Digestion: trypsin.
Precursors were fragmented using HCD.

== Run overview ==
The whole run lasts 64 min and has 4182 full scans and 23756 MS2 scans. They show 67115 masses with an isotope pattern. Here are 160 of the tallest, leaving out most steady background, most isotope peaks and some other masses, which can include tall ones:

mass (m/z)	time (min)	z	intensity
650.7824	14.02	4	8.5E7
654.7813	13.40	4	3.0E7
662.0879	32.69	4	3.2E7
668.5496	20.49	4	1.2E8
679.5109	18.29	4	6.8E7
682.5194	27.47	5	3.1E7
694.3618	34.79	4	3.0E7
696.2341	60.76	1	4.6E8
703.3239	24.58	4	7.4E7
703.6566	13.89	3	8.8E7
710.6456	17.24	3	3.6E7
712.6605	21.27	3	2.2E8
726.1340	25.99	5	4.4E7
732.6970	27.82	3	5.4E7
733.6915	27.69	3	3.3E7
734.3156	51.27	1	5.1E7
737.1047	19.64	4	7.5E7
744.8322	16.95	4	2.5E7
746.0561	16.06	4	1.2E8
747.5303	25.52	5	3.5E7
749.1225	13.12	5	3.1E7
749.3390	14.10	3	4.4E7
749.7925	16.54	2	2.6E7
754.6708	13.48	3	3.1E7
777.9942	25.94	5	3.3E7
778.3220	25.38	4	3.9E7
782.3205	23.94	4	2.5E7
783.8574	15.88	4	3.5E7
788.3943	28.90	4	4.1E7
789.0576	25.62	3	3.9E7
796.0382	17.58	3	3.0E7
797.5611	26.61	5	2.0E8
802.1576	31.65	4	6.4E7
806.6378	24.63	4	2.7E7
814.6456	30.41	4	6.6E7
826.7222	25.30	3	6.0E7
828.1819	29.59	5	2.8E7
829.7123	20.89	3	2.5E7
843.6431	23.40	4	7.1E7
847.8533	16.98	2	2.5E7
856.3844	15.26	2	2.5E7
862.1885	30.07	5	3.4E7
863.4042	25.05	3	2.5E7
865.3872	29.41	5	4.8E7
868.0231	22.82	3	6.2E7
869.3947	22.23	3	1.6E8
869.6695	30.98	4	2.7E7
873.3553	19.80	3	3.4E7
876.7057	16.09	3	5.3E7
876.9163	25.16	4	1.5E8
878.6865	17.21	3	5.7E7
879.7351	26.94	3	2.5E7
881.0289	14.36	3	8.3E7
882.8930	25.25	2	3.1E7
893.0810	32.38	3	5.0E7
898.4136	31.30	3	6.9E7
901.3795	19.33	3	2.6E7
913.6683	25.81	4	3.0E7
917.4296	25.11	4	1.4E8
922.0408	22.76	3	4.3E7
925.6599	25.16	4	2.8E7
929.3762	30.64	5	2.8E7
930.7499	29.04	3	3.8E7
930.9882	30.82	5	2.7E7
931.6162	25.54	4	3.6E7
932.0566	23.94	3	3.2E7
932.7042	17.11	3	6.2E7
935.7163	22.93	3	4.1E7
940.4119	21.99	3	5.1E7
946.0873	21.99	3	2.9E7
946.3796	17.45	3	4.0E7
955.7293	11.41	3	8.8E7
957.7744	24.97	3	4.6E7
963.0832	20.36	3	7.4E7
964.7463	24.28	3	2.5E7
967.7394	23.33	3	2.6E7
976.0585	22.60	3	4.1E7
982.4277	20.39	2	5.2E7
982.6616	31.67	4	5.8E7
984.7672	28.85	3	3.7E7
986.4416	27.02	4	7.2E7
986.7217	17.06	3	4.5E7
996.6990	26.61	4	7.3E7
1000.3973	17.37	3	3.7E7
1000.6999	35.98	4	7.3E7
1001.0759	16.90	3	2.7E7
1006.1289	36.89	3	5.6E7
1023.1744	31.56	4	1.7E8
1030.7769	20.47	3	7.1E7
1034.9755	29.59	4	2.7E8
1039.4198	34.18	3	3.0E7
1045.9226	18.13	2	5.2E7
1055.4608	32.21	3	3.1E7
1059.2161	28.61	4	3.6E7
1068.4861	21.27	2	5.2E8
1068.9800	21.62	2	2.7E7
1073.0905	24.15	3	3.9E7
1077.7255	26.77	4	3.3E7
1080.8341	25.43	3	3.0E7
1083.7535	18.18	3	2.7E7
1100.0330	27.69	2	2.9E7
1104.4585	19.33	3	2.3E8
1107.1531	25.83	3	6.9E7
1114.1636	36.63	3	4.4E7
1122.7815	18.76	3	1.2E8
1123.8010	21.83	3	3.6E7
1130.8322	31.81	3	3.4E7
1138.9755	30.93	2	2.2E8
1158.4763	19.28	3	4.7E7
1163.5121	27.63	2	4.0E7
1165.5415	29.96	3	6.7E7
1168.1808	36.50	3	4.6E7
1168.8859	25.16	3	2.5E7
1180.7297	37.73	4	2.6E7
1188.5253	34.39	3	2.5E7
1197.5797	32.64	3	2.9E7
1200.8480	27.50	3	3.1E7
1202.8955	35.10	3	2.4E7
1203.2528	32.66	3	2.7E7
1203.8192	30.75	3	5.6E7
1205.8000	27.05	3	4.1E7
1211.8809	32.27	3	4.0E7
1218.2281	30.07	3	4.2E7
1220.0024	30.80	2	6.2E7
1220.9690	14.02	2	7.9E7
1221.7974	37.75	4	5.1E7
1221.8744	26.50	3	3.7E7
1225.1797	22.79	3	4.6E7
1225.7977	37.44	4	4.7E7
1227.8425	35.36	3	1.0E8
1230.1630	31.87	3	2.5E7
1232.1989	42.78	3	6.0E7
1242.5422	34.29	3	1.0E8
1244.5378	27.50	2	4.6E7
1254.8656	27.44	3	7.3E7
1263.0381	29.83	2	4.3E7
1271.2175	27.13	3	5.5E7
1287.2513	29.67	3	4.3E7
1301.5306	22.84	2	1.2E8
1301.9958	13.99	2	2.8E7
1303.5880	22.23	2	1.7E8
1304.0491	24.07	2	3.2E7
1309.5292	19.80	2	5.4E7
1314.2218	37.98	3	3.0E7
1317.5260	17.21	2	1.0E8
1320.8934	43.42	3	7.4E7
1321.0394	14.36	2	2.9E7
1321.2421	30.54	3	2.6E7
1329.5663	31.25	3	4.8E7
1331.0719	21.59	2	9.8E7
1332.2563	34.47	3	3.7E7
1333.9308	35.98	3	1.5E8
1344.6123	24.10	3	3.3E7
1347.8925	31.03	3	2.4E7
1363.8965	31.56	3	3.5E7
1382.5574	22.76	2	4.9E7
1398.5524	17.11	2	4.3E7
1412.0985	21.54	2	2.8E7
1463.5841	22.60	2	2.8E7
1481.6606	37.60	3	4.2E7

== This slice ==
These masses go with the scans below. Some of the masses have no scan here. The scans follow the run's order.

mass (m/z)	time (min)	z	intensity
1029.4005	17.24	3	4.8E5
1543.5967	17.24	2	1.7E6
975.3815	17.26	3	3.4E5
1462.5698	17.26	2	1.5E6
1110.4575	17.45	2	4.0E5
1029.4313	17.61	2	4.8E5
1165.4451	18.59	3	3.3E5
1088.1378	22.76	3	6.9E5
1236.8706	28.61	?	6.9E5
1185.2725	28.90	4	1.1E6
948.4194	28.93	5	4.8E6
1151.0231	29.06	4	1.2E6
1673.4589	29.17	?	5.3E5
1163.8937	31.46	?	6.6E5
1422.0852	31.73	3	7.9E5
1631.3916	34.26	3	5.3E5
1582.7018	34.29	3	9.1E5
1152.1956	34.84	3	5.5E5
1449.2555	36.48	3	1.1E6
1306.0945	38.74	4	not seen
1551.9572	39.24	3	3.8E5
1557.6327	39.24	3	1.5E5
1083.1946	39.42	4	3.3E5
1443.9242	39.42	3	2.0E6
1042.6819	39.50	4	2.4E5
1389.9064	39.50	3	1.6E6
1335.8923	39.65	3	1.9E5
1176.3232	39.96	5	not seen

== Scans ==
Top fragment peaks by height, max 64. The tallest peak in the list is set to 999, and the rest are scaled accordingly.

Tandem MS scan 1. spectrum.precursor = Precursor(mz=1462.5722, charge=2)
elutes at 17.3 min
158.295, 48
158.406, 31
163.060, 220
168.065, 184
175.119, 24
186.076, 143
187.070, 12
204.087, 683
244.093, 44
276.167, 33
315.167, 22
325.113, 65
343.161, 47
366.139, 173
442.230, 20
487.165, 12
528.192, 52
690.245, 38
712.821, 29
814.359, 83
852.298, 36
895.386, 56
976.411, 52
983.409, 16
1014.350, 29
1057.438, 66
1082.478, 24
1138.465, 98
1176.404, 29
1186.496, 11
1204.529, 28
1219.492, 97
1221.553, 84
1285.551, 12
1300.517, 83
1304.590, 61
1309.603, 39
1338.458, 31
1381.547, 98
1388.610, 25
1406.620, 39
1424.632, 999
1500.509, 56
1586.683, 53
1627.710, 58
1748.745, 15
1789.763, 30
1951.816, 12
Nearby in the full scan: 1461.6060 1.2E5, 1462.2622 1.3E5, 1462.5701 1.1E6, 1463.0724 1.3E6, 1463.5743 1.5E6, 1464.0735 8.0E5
Shortlist:
#1 DAGVVC(+57.02)TN(+1702.58)ETR, probability 0.90
Explained peaks: [(168.065, "ox HexNAc-2H2O"), (175.119, "y1"), (186.076, "ox HexNAc-H2O"), (187.070, "b2"), (204.087, "ox HexNAc"), (244.093, "b3"), (276.167, "y2"), (315.167, "a4"), (343.161, "b4"), (366.139, "ox HexHexNAc"), (442.230, "b5"), (528.192, "ox Hex2HexNAc"), (712.821, "Y1^2"), (814.359, "Y2^2"), (895.386, "Y3^2"), (976.411, "Y4^2"), (1057.438, "Y5^2"), (1221.553, "Y0"), (1424.632, "Y1"), (1627.710, "Y2"), (1789.763, "Y3"), (1951.816, "Y4")]

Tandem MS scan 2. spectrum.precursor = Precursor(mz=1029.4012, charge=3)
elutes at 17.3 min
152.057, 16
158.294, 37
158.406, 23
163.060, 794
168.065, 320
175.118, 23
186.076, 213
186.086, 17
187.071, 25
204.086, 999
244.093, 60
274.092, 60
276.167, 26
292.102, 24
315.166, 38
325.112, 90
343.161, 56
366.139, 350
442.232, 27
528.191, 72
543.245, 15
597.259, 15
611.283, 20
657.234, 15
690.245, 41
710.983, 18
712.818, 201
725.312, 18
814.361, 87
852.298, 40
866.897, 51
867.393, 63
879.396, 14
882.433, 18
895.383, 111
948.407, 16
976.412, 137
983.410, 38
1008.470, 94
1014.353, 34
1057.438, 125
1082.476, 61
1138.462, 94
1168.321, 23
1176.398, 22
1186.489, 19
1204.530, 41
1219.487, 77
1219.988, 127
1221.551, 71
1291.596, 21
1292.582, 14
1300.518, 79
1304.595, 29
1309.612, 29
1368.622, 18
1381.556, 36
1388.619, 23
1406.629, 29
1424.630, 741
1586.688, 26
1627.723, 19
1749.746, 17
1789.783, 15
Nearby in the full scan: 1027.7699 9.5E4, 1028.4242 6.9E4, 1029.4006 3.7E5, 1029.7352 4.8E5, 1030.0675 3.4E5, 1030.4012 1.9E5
Shortlist:
#1 DAGVVC(+57.02)TNETR with an N-glycan of about 1865 Da, composition not settled, probability 0.90
Explained peaks: [(168.065, "ox HexNAc-2H2O"), (175.118, "y1"), (186.076, "ox HexNAc-H2O"), (187.071, "b2"), (204.086, "ox HexNAc"), (244.093, "b3"), (276.167, "y2"), (315.166, "a4"), (343.161, "b4"), (366.139, "ox HexHexNAc"), (442.232, "b5"), (528.191, "ox Hex2HexNAc"), (543.245, "Y2^3"), (597.259, "Y3^3"), (611.283, "Y0^2"), (712.818, "Y1^2"), (814.361, "Y2^2"), (879.396, "y7"), (895.383, "Y3^2"), (976.412, "Y4^2"), (1057.438, "Y5^2"), (1221.551, "Y0"), (1424.630, "Y1"), (1627.723, "Y2"), (1789.783, "Y3")]

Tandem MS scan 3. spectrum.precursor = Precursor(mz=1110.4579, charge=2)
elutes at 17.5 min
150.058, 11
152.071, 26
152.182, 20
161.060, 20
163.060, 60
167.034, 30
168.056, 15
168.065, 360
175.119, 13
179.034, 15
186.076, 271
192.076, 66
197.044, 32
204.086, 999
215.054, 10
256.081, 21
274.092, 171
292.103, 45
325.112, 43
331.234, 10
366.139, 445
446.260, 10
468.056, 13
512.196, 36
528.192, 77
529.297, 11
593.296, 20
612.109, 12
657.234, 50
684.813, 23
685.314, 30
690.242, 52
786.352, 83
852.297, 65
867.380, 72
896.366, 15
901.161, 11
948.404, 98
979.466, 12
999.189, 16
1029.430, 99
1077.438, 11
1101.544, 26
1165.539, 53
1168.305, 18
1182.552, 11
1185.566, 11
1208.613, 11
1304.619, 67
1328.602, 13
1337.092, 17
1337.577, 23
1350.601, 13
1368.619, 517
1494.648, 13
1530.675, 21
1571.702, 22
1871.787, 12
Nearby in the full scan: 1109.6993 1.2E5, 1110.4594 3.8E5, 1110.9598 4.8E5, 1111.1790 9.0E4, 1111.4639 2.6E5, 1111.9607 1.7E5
Shortlist:
#1 VNETEM(+15.99)DIAK with an N-glycan of about 1054 Da, composition not settled, probability 0.90
Explained peaks: [(168.065, "ox HexNAc-2H2O"), (186.076, "ox HexNAc-H2O"), (204.086, "ox HexNAc"), (331.234, "y3"), (366.139, "ox HexHexNAc"), (446.260, "y4"), (528.192, "ox Hex2HexNAc"), (529.297, "y5-CH4SO"), (593.296, "y5"), (684.813, "Y1^2"), (685.314, "Y1^2 isotope"), (786.352, "Y2^2"), (867.380, "Y3^2"), (948.404, "b8"), (1029.430, "Y5^2"), (1165.539, "Y0"), (1368.619, "Y1"), (1571.702, "Y2")]

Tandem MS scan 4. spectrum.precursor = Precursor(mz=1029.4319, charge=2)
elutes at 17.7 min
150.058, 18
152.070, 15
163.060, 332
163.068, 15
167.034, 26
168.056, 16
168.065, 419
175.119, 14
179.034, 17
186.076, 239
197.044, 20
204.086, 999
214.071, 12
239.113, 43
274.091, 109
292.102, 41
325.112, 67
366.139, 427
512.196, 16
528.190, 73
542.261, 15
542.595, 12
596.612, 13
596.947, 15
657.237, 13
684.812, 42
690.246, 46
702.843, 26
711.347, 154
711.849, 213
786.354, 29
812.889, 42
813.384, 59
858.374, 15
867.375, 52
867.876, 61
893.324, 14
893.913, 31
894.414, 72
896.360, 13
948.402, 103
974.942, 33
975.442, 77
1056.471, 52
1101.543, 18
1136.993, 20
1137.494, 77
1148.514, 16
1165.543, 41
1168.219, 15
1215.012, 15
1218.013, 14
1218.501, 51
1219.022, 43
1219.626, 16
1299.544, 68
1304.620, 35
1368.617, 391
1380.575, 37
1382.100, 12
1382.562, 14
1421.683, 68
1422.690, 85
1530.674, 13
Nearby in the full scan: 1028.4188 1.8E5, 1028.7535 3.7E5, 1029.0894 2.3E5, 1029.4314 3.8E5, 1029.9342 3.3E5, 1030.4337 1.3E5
Shortlist: no confident match

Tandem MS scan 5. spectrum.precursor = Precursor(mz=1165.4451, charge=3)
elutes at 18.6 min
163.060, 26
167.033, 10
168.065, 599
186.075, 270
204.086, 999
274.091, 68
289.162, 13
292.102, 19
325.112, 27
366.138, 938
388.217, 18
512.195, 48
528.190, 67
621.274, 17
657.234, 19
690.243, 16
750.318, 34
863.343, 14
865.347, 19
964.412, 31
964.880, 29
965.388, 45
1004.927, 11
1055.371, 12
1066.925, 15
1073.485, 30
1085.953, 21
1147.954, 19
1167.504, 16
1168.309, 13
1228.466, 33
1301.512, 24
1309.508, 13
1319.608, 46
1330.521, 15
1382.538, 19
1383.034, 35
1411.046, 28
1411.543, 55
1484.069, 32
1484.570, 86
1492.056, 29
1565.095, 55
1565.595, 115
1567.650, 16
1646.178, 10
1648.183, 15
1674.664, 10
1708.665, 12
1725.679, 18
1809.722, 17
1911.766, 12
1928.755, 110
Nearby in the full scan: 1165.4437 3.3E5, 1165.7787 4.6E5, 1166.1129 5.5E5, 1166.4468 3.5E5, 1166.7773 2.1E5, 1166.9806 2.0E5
Shortlist:
#1 VNGSC(+57.02)EDVDEC(+57.02)ATGGR, glycosylated (about 1769 Da of glycan, composition uncertain), probability 0.90
Explained peaks: [(168.065, "ox HexNAc-2H2O"), (186.075, "ox HexNAc-H2O"), (204.086, "ox HexNAc"), (289.162, "y3"), (366.138, "ox HexHexNAc"), (512.195, "ox HexHexNAcFuc"), (528.190, "ox Hex2HexNAc"), (621.274, "y6"), (750.318, "y7"), (863.343, "Y0^2"), (865.347, "y8"), (964.412, "y9"), (964.880, "Y1^2"), (965.388, "Y1^2 isotope"), (1228.466, "Y4^2"), (1309.508, "Y5^2"), (1725.679, "Y0"), (1928.755, "Y1")]

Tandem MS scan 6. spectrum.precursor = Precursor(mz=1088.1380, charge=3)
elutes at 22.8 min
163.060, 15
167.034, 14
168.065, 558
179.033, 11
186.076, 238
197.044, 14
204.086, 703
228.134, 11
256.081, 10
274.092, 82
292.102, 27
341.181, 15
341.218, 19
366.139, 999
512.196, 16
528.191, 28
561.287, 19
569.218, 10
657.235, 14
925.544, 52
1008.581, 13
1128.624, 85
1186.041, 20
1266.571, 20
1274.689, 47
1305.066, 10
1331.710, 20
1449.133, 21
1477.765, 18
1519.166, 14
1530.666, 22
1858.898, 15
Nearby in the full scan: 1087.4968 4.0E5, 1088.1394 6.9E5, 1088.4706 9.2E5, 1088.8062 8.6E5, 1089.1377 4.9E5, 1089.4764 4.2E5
Shortlist: no peptide assigned

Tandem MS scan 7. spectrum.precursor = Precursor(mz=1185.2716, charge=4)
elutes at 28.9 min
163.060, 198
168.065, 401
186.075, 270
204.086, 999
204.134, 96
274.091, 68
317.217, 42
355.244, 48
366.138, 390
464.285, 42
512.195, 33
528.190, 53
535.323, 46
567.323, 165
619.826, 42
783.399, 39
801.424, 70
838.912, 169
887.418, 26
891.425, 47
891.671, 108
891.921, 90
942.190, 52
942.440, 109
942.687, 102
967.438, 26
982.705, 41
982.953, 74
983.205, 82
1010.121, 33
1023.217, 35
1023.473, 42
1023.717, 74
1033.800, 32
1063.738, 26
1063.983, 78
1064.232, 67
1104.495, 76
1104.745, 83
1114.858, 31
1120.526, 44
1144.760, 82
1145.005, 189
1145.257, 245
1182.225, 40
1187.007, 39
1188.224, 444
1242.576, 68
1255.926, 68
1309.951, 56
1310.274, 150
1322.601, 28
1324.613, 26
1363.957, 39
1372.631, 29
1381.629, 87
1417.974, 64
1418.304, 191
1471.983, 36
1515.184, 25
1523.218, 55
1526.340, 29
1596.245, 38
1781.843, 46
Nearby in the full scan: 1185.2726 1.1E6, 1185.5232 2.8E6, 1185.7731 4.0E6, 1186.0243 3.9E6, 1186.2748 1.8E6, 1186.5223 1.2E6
Shortlist:
#1 VVRPDSELGERPPEDN(+1378.48)QSFQYDHEAFLGK, probability 0.90
Explained peaks: [(168.065, "ox HexNAc-2H2O"), (186.075, "ox HexNAc-H2O"), (204.086, "ox HexNAc"), (204.134, "y2"), (317.217, "y3"), (355.244, "b3"), (366.138, "ox HexHexNAc"), (464.285, "y4"), (528.190, "ox Hex2HexNAc"), (535.323, "y5"), (567.323, "b5"), (619.826, "b11^2"), (783.399, "b7"), (801.424, "y7"), (838.912, "b15^2"), (887.418, "b16-NH3^2"), (891.425, "Y1^4"), (891.671, "Y1^4 isotope"), (891.921, "Y1^4 2nd isotope"), (942.190, "Y2^4"), (942.440, "Y2^4 isotope"), (942.687, "Y2^4 2nd isotope"), (982.705, "Y3^4"), (982.953, "Y3^4 isotope"), (983.205, "Y3^4 2nd isotope"), (1023.217, "Y4^4"), (1023.473, "Y4^4 isotope"), (1023.717, "Y4^4 2nd isotope"), (1063.738, "Y5^4"), (1063.983, "Y5^4 isotope"), (1064.232, "Y5^4 2nd isotope"), (1120.526, "Y0^3"), (1188.224, "Y1^3"), (1255.926, "Y2^3"), (1363.957, "Y4^3"), (1417.974, "Y5^3"), (1418.304, "Y5^3 isotope"), (1781.843, "Y1^2")]

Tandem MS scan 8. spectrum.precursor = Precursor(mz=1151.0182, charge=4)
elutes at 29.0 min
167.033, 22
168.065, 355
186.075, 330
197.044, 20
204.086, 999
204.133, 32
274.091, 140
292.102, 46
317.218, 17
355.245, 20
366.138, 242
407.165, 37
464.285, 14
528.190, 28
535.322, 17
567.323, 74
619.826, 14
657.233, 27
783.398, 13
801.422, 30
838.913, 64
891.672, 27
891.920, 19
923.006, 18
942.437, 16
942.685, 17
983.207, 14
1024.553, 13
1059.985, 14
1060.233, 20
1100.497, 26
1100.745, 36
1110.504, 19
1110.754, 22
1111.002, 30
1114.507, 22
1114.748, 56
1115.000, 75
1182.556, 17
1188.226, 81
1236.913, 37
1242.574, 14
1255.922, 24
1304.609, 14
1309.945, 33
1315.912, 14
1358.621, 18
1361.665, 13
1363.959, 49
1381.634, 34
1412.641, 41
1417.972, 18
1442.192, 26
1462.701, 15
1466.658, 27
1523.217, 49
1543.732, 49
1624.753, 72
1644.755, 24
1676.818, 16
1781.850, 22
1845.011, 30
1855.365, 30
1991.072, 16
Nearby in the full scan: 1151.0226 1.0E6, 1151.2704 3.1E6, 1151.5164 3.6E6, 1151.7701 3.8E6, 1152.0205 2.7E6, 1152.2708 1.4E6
Shortlist:
#1 VVRPDSELGERPPEDNQSFQYDHEAFLGK carrying about 1241 Da of N-glycan of unsettled composition, probability 0.90
Explained peaks: [(168.065, "ox HexNAc-2H2O"), (186.075, "ox HexNAc-H2O"), (204.086, "ox HexNAc"), (204.133, "y2"), (317.218, "y3"), (355.245, "b3"), (366.138, "ox HexHexNAc"), (464.285, "y4"), (528.190, "ox Hex2HexNAc"), (535.322, "y5"), (567.323, "b5"), (619.826, "b11^2"), (783.398, "b7"), (801.422, "y7"), (838.913, "b15^2"), (1188.226, "Y1^3"), (1236.913, "Y1+Fuc^3"), (1255.922, "Y2^3"), (1304.609, "Y2+Fuc^3"), (1309.945, "Y3^3"), (1363.959, "Y4^3"), (1417.972, "Y5^3"), (1676.818, "b15")]

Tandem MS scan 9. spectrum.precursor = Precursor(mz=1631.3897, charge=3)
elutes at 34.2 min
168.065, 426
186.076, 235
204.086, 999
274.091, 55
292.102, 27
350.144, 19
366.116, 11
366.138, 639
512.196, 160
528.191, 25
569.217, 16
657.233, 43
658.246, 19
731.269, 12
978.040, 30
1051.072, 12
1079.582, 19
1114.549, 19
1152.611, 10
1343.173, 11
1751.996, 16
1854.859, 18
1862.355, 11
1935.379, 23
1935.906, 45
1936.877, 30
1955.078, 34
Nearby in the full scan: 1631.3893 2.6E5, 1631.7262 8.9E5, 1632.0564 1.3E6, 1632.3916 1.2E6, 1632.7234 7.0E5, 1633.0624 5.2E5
Shortlist: none found

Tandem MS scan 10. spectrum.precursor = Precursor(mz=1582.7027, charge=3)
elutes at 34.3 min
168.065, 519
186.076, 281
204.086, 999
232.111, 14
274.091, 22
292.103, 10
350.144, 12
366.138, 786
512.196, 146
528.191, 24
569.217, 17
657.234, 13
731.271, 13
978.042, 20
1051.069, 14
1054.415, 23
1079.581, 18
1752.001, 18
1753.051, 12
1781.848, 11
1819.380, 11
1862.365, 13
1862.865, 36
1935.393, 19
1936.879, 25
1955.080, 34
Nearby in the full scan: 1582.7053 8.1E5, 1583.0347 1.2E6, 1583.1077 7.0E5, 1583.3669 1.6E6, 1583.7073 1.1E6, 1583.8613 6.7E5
Shortlist: no peptide assigned

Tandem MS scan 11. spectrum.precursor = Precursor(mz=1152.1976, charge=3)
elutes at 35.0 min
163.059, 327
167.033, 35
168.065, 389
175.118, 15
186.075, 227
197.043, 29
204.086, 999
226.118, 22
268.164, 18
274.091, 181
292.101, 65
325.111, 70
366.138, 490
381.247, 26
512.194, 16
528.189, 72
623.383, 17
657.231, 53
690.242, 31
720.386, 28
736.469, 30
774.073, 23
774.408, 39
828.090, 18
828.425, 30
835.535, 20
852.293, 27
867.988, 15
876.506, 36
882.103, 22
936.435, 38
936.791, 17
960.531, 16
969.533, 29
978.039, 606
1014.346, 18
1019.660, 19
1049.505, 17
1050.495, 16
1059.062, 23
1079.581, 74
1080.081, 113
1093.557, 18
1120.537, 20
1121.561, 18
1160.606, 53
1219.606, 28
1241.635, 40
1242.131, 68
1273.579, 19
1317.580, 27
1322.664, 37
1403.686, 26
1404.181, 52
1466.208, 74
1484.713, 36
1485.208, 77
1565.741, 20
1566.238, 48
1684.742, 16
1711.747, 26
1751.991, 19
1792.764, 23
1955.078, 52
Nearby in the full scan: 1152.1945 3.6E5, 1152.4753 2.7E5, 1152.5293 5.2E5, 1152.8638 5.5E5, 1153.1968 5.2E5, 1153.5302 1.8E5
Shortlist:
#1 KNPLGLIVALGENNTAK carrying about 1703 Da of N-glycan of unsettled composition, probability 0.90
Explained peaks: [(168.065, "ox HexNAc-2H2O"), (186.075, "ox HexNAc-H2O"), (204.086, "ox HexNAc"), (226.118, "b2-NH3"), (268.164, "int(PLG)"), (366.138, "ox HexHexNAc"), (381.247, "int(PLGL)"), (528.189, "ox Hex2HexNAc"), (623.383, "b6"), (736.469, "b7"), (774.073, "Y3^3"), (774.408, "Y3^3 isotope"), (828.090, "Y4^3"), (828.425, "y8-H2O"), (835.535, "b8"), (876.506, "Y0^2"), (882.103, "Y5^3"), (978.039, "Y1^2"), (1019.660, "b10"), (1079.581, "Y2^2"), (1080.081, "Y2^2 isotope"), (1160.606, "Y3^2"), (1241.635, "Y4^2"), (1242.131, "Y4^2 isotope"), (1322.664, "Y5^2"), (1751.991, "Y0"), (1955.078, "Y1")]

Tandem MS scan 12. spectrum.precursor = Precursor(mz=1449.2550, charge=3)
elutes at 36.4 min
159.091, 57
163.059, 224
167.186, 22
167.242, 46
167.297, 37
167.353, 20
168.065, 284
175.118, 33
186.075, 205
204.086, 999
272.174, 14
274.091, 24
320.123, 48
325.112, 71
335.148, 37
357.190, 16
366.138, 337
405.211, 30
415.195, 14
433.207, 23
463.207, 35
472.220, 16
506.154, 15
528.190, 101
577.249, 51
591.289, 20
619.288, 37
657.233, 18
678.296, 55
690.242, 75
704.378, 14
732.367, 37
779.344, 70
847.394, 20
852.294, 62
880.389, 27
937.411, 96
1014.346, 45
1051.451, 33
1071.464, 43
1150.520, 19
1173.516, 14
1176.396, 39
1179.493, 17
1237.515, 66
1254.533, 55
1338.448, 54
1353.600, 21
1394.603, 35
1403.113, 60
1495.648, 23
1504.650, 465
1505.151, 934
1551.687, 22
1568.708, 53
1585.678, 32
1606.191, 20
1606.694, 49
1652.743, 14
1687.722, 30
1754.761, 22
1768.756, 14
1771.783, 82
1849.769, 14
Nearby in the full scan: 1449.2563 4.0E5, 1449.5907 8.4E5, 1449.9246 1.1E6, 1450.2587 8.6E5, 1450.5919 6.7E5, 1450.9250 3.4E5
Shortlist:
#1 FDGLWIDM(+15.99)NEPSSFVNGTTTNQC(+57.02)R with an N-glycan of about 1541 Da, composition not settled, probability 0.90
Explained peaks: [(159.091, "immonium W"), (168.065, "ox HexNAc-2H2O"), (175.118, "y1"), (186.075, "ox HexNAc-H2O"), (204.086, "ox HexNAc"), (320.123, "b3"), (335.148, "y2"), (357.190, "int(GLW)"), (366.138, "ox HexHexNAc"), (405.211, "a4"), (415.195, "b4-H2O"), (433.207, "b4"), (463.207, "y3"), (472.220, "int(DGLW)"), (506.154, "int(DM(+15.99)NE)"), (528.190, "ox Hex2HexNAc"), (577.249, "y4"), (591.289, "a5"), (619.288, "b5"), (678.296, "y5"), (704.378, "a6"), (732.367, "b6"), (779.344, "y6"), (847.394, "b7"), (880.389, "y7"), (937.411, "y8"), (1051.451, "y9"), (1150.520, "y10"), (1173.516, "b10-CH4SO"), (1237.515, "b10"), (1403.113, "Y0^2"), (1504.650, "Y1^2"), (1505.151, "Y1^2 isotope"), (1551.687, "y14-NH3"), (1568.708, "y14"), (1606.191, "Y2^2"), (1606.694, "Y2^2 isotope"), (1754.761, "b15")]

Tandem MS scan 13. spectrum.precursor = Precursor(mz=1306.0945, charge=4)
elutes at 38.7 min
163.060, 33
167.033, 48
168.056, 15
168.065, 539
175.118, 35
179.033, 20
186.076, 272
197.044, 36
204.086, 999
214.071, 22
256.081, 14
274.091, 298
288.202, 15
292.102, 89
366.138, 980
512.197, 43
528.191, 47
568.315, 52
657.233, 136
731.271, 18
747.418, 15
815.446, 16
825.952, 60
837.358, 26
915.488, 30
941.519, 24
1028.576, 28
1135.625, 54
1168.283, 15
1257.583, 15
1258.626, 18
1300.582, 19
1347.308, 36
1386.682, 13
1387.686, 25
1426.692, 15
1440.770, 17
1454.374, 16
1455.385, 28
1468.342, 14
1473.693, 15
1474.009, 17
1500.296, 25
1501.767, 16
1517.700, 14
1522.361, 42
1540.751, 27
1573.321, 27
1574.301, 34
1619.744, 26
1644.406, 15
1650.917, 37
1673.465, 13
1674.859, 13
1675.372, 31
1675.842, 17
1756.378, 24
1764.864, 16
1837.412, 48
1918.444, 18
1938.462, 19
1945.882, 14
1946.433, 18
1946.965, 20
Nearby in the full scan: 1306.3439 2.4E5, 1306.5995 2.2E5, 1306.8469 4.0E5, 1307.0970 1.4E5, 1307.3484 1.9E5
Shortlist:
#1 RSN(+2424.87)YTPITNVPPEVTVLTNSPVELR, probability 0.90
Explained peaks: [(168.065, "ox HexNAc-2H2O"), (175.118, "y1"), (186.076, "ox HexNAc-H2O"), (204.086, "ox HexNAc"), (274.091, "ox NeuAc-H2O"), (288.202, "y2"), (292.102, "ox NeuAc"), (366.138, "ox HexHexNAc"), (512.197, "ox HexHexNAcFuc"), (528.191, "ox Hex2HexNAc"), (657.233, "ox HexHexNAcNeuAc"), (825.952, "y15^2"), (915.488, "y8"), (941.519, "b17^2"), (1028.576, "y9"), (1500.296, "Y1^2"), (1573.321, "Y1+Fuc^2"), (1650.917, "y15"), (1674.859, "Y2+Fuc^2"), (1675.372, "Y2+Fuc^2 isotope")]

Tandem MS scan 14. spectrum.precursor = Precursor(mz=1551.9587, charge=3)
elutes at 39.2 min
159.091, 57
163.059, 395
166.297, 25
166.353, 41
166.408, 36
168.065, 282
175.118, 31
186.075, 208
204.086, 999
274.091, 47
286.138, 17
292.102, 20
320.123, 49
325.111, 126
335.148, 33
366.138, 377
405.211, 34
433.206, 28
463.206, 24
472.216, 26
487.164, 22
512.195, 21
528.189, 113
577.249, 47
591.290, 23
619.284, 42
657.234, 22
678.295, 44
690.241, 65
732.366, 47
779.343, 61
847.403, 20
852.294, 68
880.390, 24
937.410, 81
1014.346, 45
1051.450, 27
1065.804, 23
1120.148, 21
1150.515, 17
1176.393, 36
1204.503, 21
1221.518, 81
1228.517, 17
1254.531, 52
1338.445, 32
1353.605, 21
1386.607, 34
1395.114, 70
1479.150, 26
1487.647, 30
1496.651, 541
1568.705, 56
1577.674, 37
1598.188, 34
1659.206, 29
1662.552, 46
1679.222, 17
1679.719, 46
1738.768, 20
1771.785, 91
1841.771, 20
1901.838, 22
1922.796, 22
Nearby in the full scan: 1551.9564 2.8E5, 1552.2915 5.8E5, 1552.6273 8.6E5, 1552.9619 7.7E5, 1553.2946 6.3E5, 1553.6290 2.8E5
Shortlist:
#1 FDGLWIDMNEPSSFVNGTTTNQC(+57.02)R plus an N-glycan near 1865 Da; its composition is open, probability 0.90
Explained peaks: [(159.091, "immonium W"), (168.065, "ox HexNAc-2H2O"), (175.118, "y1"), (186.075, "ox HexNAc-H2O"), (204.086, "ox HexNAc"), (286.138, "int(DGL)"), (320.123, "b3"), (335.148, "y2"), (366.138, "ox HexHexNAc"), (405.211, "a4"), (433.206, "b4"), (463.206, "y3"), (472.216, "int(DGLW)"), (528.189, "ox Hex2HexNAc"), (577.249, "y4"), (591.290, "a5"), (619.284, "b5"), (678.295, "y5"), (732.366, "b6"), (779.343, "y6"), (880.390, "y7"), (937.410, "y8"), (1051.450, "y9"), (1065.804, "Y2^3"), (1150.515, "y10"), (1221.518, "b10"), (1395.114, "Y0^2"), (1496.651, "Y1^2"), (1568.705, "y14"), (1598.188, "Y2^2"), (1679.222, "Y3^2"), (1679.719, "Y3^2 isotope"), (1738.768, "b15")]

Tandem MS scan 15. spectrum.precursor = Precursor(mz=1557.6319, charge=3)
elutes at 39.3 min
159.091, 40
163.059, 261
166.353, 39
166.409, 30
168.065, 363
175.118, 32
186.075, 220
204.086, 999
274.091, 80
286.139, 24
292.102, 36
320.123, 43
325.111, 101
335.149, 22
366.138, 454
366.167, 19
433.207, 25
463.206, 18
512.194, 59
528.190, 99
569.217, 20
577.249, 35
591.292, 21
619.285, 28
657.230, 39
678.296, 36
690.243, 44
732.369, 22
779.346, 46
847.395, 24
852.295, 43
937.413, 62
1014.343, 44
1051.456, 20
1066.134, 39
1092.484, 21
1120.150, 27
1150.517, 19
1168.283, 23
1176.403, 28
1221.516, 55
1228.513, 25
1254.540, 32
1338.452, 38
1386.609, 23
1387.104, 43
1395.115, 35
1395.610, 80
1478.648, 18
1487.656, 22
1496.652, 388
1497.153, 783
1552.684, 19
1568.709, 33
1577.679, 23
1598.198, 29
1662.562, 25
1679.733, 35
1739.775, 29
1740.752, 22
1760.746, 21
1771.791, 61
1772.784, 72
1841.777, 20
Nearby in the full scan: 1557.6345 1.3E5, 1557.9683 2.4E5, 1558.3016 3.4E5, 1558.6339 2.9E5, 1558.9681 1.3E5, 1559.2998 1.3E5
Shortlist:
#1 FDGLWIDMNEPSSFVNGTTTNQC(+57.02)R with an N-glycan of about 1882 Da, composition not settled, probability 0.90
Explained peaks: [(159.091, "immonium W"), (168.065, "ox HexNAc-2H2O"), (175.118, "y1"), (186.075, "ox HexNAc-H2O"), (204.086, "ox HexNAc"), (274.091, "ox NeuAc-H2O"), (286.139, "int(DGL)"), (292.102, "ox NeuAc"), (320.123, "b3"), (335.149, "y2"), (366.138, "ox HexHexNAc"), (433.207, "b4"), (463.206, "y3"), (512.194, "ox HexHexNAcFuc"), (528.190, "ox Hex2HexNAc"), (577.249, "y4"), (591.292, "a5"), (619.285, "b5"), (657.230, "ox HexHexNAcNeuAc"), (678.296, "y5"), (732.369, "b6"), (779.346, "y6"), (847.395, "b7"), (937.413, "y8"), (1051.456, "y9"), (1092.484, "b9"), (1150.517, "y10"), (1221.516, "b10"), (1395.115, "Y0^2"), (1395.610, "Y0^2 isotope"), (1496.652, "Y1^2"), (1497.153, "Y1^2 isotope"), (1568.709, "y14"), (1598.198, "Y2^2"), (1679.733, "y15-H2O")]

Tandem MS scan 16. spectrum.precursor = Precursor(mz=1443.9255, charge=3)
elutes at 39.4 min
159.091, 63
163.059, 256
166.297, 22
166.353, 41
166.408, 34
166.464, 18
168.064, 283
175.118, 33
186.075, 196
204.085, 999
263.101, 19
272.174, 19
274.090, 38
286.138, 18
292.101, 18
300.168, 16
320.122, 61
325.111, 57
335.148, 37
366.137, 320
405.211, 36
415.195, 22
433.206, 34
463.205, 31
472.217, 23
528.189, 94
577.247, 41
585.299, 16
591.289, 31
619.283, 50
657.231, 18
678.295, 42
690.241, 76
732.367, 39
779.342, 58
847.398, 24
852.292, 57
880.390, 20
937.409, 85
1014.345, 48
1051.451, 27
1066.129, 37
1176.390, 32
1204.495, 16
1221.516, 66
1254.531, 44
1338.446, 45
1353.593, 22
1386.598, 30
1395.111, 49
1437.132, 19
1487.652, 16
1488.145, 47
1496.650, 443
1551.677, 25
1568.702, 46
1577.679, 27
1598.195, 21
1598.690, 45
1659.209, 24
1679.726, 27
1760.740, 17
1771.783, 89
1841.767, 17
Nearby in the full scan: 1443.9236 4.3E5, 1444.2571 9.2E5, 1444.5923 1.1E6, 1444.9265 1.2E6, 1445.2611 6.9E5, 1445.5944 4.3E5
Shortlist:
#1 FDGLWIDMNEPSSFVNGTTTNQC(+57.02)R carrying about 1541 Da of N-glycan of unsettled composition, probability 0.90
Explained peaks: [(159.091, "immonium W"), (168.064, "ox HexNAc-2H2O"), (175.118, "y1"), (186.075, "ox HexNAc-H2O"), (204.085, "ox HexNAc"), (263.101, "b2"), (272.174, "int(LW-CO)"), (286.138, "int(DGL)"), (300.168, "int(LW)"), (320.122, "b3"), (335.148, "y2"), (366.137, "ox HexHexNAc"), (405.211, "a4"), (415.195, "b4-H2O"), (433.206, "b4"), (463.205, "y3"), (472.217, "int(DGLW)"), (528.189, "ox Hex2HexNAc"), (577.247, "y4"), (591.289, "a5"), (619.283, "b5"), (678.295, "y5"), (732.367, "b6"), (779.342, "y6"), (847.398, "b7"), (880.390, "y7"), (937.409, "y8"), (1051.451, "y9"), (1204.495, "b10-NH3"), (1221.516, "b10"), (1395.111, "Y0^2"), (1496.650, "Y1^2"), (1551.677, "y14-NH3"), (1568.702, "y14"), (1598.195, "Y2^2"), (1598.690, "Y2^2 isotope"), (1679.726, "y15-H2O")]

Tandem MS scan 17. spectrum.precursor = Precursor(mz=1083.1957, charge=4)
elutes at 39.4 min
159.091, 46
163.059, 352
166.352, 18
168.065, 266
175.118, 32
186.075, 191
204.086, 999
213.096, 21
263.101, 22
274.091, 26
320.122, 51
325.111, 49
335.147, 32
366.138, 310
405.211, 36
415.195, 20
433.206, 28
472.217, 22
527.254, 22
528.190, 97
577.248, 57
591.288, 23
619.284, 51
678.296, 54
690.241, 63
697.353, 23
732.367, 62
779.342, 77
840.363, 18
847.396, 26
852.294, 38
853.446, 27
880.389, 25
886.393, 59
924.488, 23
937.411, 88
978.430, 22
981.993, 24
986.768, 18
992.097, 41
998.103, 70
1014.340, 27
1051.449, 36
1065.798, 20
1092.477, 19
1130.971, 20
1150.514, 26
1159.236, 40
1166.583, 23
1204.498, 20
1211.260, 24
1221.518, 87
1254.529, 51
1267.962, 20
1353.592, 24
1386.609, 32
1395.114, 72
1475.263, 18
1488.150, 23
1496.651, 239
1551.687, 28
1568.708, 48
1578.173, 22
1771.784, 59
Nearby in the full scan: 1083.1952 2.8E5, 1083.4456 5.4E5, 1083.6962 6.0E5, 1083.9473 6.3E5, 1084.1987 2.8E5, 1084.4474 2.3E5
Shortlist:
#1 FDGLWIDMNEPSSFVNGTTTNQC(+57.02)R with an N-glycan of about 1541 Da, composition not settled, probability 0.90
Explained peaks: [(159.091, "immonium W"), (168.065, "ox HexNAc-2H2O"), (175.118, "y1"), (186.075, "ox HexNAc-H2O"), (204.086, "ox HexNAc"), (263.101, "b2"), (320.122, "b3"), (335.147, "y2"), (366.138, "ox HexHexNAc"), (405.211, "a4"), (415.195, "b4-H2O"), (433.206, "b4"), (472.217, "int(DGLW)"), (528.190, "ox Hex2HexNAc"), (577.248, "y4"), (591.288, "a5"), (619.284, "b5"), (678.296, "y5"), (732.367, "b6"), (779.342, "y6"), (840.363, "y15-H2O^2"), (847.396, "b7"), (880.389, "y7"), (937.411, "y8"), (978.430, "b8"), (998.103, "Y1^3"), (1051.449, "y9"), (1065.798, "Y2^3"), (1092.477, "b9"), (1150.514, "y10"), (1204.498, "b10-NH3"), (1221.518, "b10"), (1395.114, "Y0^2"), (1496.651, "Y1^2"), (1551.687, "y14-NH3"), (1568.708, "y14")]

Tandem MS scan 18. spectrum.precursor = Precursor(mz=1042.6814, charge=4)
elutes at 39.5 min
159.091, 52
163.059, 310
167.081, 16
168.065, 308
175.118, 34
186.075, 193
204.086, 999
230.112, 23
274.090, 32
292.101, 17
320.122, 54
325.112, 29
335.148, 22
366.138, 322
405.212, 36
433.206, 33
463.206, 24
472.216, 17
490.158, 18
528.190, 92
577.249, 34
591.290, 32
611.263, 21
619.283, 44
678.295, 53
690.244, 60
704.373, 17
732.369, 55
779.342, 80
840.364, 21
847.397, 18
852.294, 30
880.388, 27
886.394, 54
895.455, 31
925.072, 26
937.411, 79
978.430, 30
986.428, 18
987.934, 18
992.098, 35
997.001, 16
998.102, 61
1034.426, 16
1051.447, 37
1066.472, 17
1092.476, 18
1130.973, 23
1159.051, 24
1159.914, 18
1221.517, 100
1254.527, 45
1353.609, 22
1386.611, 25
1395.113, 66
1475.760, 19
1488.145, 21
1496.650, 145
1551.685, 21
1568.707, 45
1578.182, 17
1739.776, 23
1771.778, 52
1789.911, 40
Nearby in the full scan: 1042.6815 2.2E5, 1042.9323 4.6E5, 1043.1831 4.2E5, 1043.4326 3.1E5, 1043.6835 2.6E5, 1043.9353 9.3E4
Shortlist:
#1 FDGLWIDMNEPSSFVNGTTTNQC(+57.02)R with an N-glycan of about 1378 Da, composition not settled, probability 0.90
Explained peaks: [(159.091, "immonium W"), (168.065, "ox HexNAc-2H2O"), (175.118, "y1"), (186.075, "ox HexNAc-H2O"), (204.086, "ox HexNAc"), (320.122, "b3"), (335.148, "y2"), (366.138, "ox HexHexNAc"), (405.212, "a4"), (433.206, "b4"), (463.206, "y3"), (472.216, "int(DGLW)"), (490.158, "int(DMNE)"), (528.190, "ox Hex2HexNAc"), (577.249, "y4"), (591.290, "a5"), (619.283, "b5"), (678.295, "y5"), (704.373, "a6"), (732.369, "b6"), (779.342, "y6"), (840.364, "y15-H2O^2"), (847.397, "b7"), (880.388, "y7"), (937.411, "y8"), (978.430, "b8"), (998.102, "Y1^3"), (1034.426, "y9-NH3"), (1051.447, "y9"), (1092.476, "b9"), (1221.517, "b10"), (1395.113, "Y0^2"), (1496.650, "Y1^2"), (1551.685, "y14-NH3"), (1568.707, "y14")]

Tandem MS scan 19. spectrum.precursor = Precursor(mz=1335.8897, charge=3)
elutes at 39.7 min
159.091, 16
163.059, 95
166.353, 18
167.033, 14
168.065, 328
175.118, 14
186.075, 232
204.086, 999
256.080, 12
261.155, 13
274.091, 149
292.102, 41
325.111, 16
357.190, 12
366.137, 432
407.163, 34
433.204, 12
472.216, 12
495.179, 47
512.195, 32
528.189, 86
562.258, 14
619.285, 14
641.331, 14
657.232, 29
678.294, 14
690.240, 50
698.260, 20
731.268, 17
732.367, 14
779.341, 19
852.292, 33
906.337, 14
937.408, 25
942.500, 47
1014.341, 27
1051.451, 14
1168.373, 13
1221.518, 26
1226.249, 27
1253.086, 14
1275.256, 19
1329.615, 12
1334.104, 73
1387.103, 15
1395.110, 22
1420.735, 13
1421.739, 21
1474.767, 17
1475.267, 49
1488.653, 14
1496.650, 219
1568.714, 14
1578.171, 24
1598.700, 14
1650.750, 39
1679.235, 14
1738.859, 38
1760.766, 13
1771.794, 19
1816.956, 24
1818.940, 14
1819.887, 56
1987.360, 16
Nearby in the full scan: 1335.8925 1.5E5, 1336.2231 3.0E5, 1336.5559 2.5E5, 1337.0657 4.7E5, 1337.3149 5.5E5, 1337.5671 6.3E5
Shortlist:
#1 FDGLWIDMNEPSSFVNGTTTNQC(+57.02)R carrying about 1216 Da of N-glycan of unsettled composition, probability 0.90
Explained peaks: [(159.091, "immonium W"), (168.065, "ox HexNAc-2H2O"), (175.118, "y1"), (186.075, "ox HexNAc-H2O"), (204.086, "ox HexNAc"), (357.190, "int(GLW)"), (366.137, "ox HexHexNAc"), (433.204, "b4"), (472.216, "int(DGLW)"), (528.189, "ox Hex2HexNAc"), (619.285, "b5"), (678.294, "y5"), (732.367, "b6"), (779.341, "y6"), (937.408, "y8"), (1051.451, "y9"), (1221.518, "b10"), (1395.110, "Y0^2"), (1496.650, "Y1^2"), (1568.714, "y14")]

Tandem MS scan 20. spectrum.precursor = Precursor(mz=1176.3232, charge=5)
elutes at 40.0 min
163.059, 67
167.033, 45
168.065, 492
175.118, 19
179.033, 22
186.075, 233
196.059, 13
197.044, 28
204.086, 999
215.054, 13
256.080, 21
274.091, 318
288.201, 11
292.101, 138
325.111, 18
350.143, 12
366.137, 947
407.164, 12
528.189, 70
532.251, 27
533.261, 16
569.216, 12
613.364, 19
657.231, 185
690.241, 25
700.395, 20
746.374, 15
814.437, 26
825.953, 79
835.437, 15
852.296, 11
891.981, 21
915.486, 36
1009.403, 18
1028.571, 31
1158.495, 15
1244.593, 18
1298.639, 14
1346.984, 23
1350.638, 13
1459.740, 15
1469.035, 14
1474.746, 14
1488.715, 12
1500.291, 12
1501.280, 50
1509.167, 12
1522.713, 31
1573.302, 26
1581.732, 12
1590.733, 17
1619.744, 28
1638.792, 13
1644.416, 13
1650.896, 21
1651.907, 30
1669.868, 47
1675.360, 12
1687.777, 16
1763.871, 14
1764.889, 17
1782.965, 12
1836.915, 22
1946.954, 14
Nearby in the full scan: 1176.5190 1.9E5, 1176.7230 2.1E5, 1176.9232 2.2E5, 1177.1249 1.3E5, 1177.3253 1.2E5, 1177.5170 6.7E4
Shortlist:
#1 RSN(+3081.09)YTPITNVPPEVTVLTNSPVELR, probability 0.90
Explained peaks: [(168.065, "ox HexNAc-2H2O"), (175.118, "y1"), (186.075, "ox HexNAc-H2O"), (204.086, "ox HexNAc"), (274.091, "ox NeuAc-H2O"), (288.201, "y2"), (292.101, "ox NeuAc"), (366.137, "ox HexHexNAc"), (528.189, "ox Hex2HexNAc"), (613.364, "y5"), (657.231, "ox HexHexNAcNeuAc"), (700.395, "y6"), (814.437, "y7"), (825.953, "y15^2"), (915.486, "y8"), (1028.571, "y9"), (1500.291, "Y1^2"), (1573.302, "Y1+Fuc^2"), (1650.896, "y15"), (1651.907, "y15 isotope"), (1763.871, "Y4^2")]

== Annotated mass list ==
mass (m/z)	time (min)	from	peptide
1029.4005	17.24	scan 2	DAGVVC(+57.02)TNETR with an N-glycan of about 1865 Da, composition not settled
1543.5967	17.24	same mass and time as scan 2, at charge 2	DAGVVC(+57.02)TNETR with an N-glycan of about 1865 Da, composition not settled
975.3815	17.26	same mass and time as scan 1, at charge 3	DAGVVC(+57.02)TN(+1702.58)ETR
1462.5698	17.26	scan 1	DAGVVC(+57.02)TN(+1702.58)ETR
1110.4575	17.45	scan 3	VNETEM(+15.99)DIAK with an N-glycan of about 1054 Da, composition not settled
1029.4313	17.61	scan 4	no label
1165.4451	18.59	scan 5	VNGSC(+57.02)EDVDEC(+57.02)ATGGR carrying about 1769 Da of N-glycan of unsettled composition
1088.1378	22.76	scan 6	no label
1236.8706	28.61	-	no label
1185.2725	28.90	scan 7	VVRPDSELGERPPEDN(+1378.48)QSFQYDHEAFLGK
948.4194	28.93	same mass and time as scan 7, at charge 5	VVRPDSELGERPPEDN(+1378.48)QSFQYDHEAFLGK
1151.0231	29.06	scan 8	VVRPDSELGERPPEDNQSFQYDHEAFLGK carrying about 1241 Da of N-glycan of unsettled composition
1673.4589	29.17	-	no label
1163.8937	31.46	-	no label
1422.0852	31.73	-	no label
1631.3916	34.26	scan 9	no label
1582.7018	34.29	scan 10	no label
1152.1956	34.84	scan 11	KNPLGLIVALGENNTAK plus an N-glycan near 1703 Da; its composition is open
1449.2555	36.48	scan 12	FDGLWIDM(+15.99)NEPSSFVNGTTTNQC(+57.02)R plus an N-glycan near 1541 Da; its composition is open
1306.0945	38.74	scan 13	RSN(+2424.87)YTPITNVPPEVTVLTNSPVELR
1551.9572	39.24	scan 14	FDGLWIDMNEPSSFVNGTTTNQC(+57.02)R carrying about 1865 Da of N-glycan of unsettled composition
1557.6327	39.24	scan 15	FDGLWIDMNEPSSFVNGTTTNQC(+57.02)R carrying about 1882 Da of N-glycan of unsettled composition
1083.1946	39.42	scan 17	FDGLWIDMNEPSSFVNGTTTNQC(+57.02)R with an N-glycan of about 1541 Da, composition not settled
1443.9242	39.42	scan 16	FDGLWIDMNEPSSFVNGTTTNQC(+57.02)R, glycosylated (about 1541 Da of glycan, composition uncertain)
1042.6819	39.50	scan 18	FDGLWIDMNEPSSFVNGTTTNQC(+57.02)R, glycosylated (about 1378 Da of glycan, composition uncertain)
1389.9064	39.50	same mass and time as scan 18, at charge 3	FDGLWIDMNEPSSFVNGTTTNQC(+57.02)R plus an N-glycan near 1378 Da; its composition is open
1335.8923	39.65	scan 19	FDGLWIDMNEPSSFVNGTTTNQC(+57.02)R carrying about 1216 Da of N-glycan of unsettled composition
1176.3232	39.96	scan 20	RSN(+3081.09)YTPITNVPPEVTVLTNSPVELR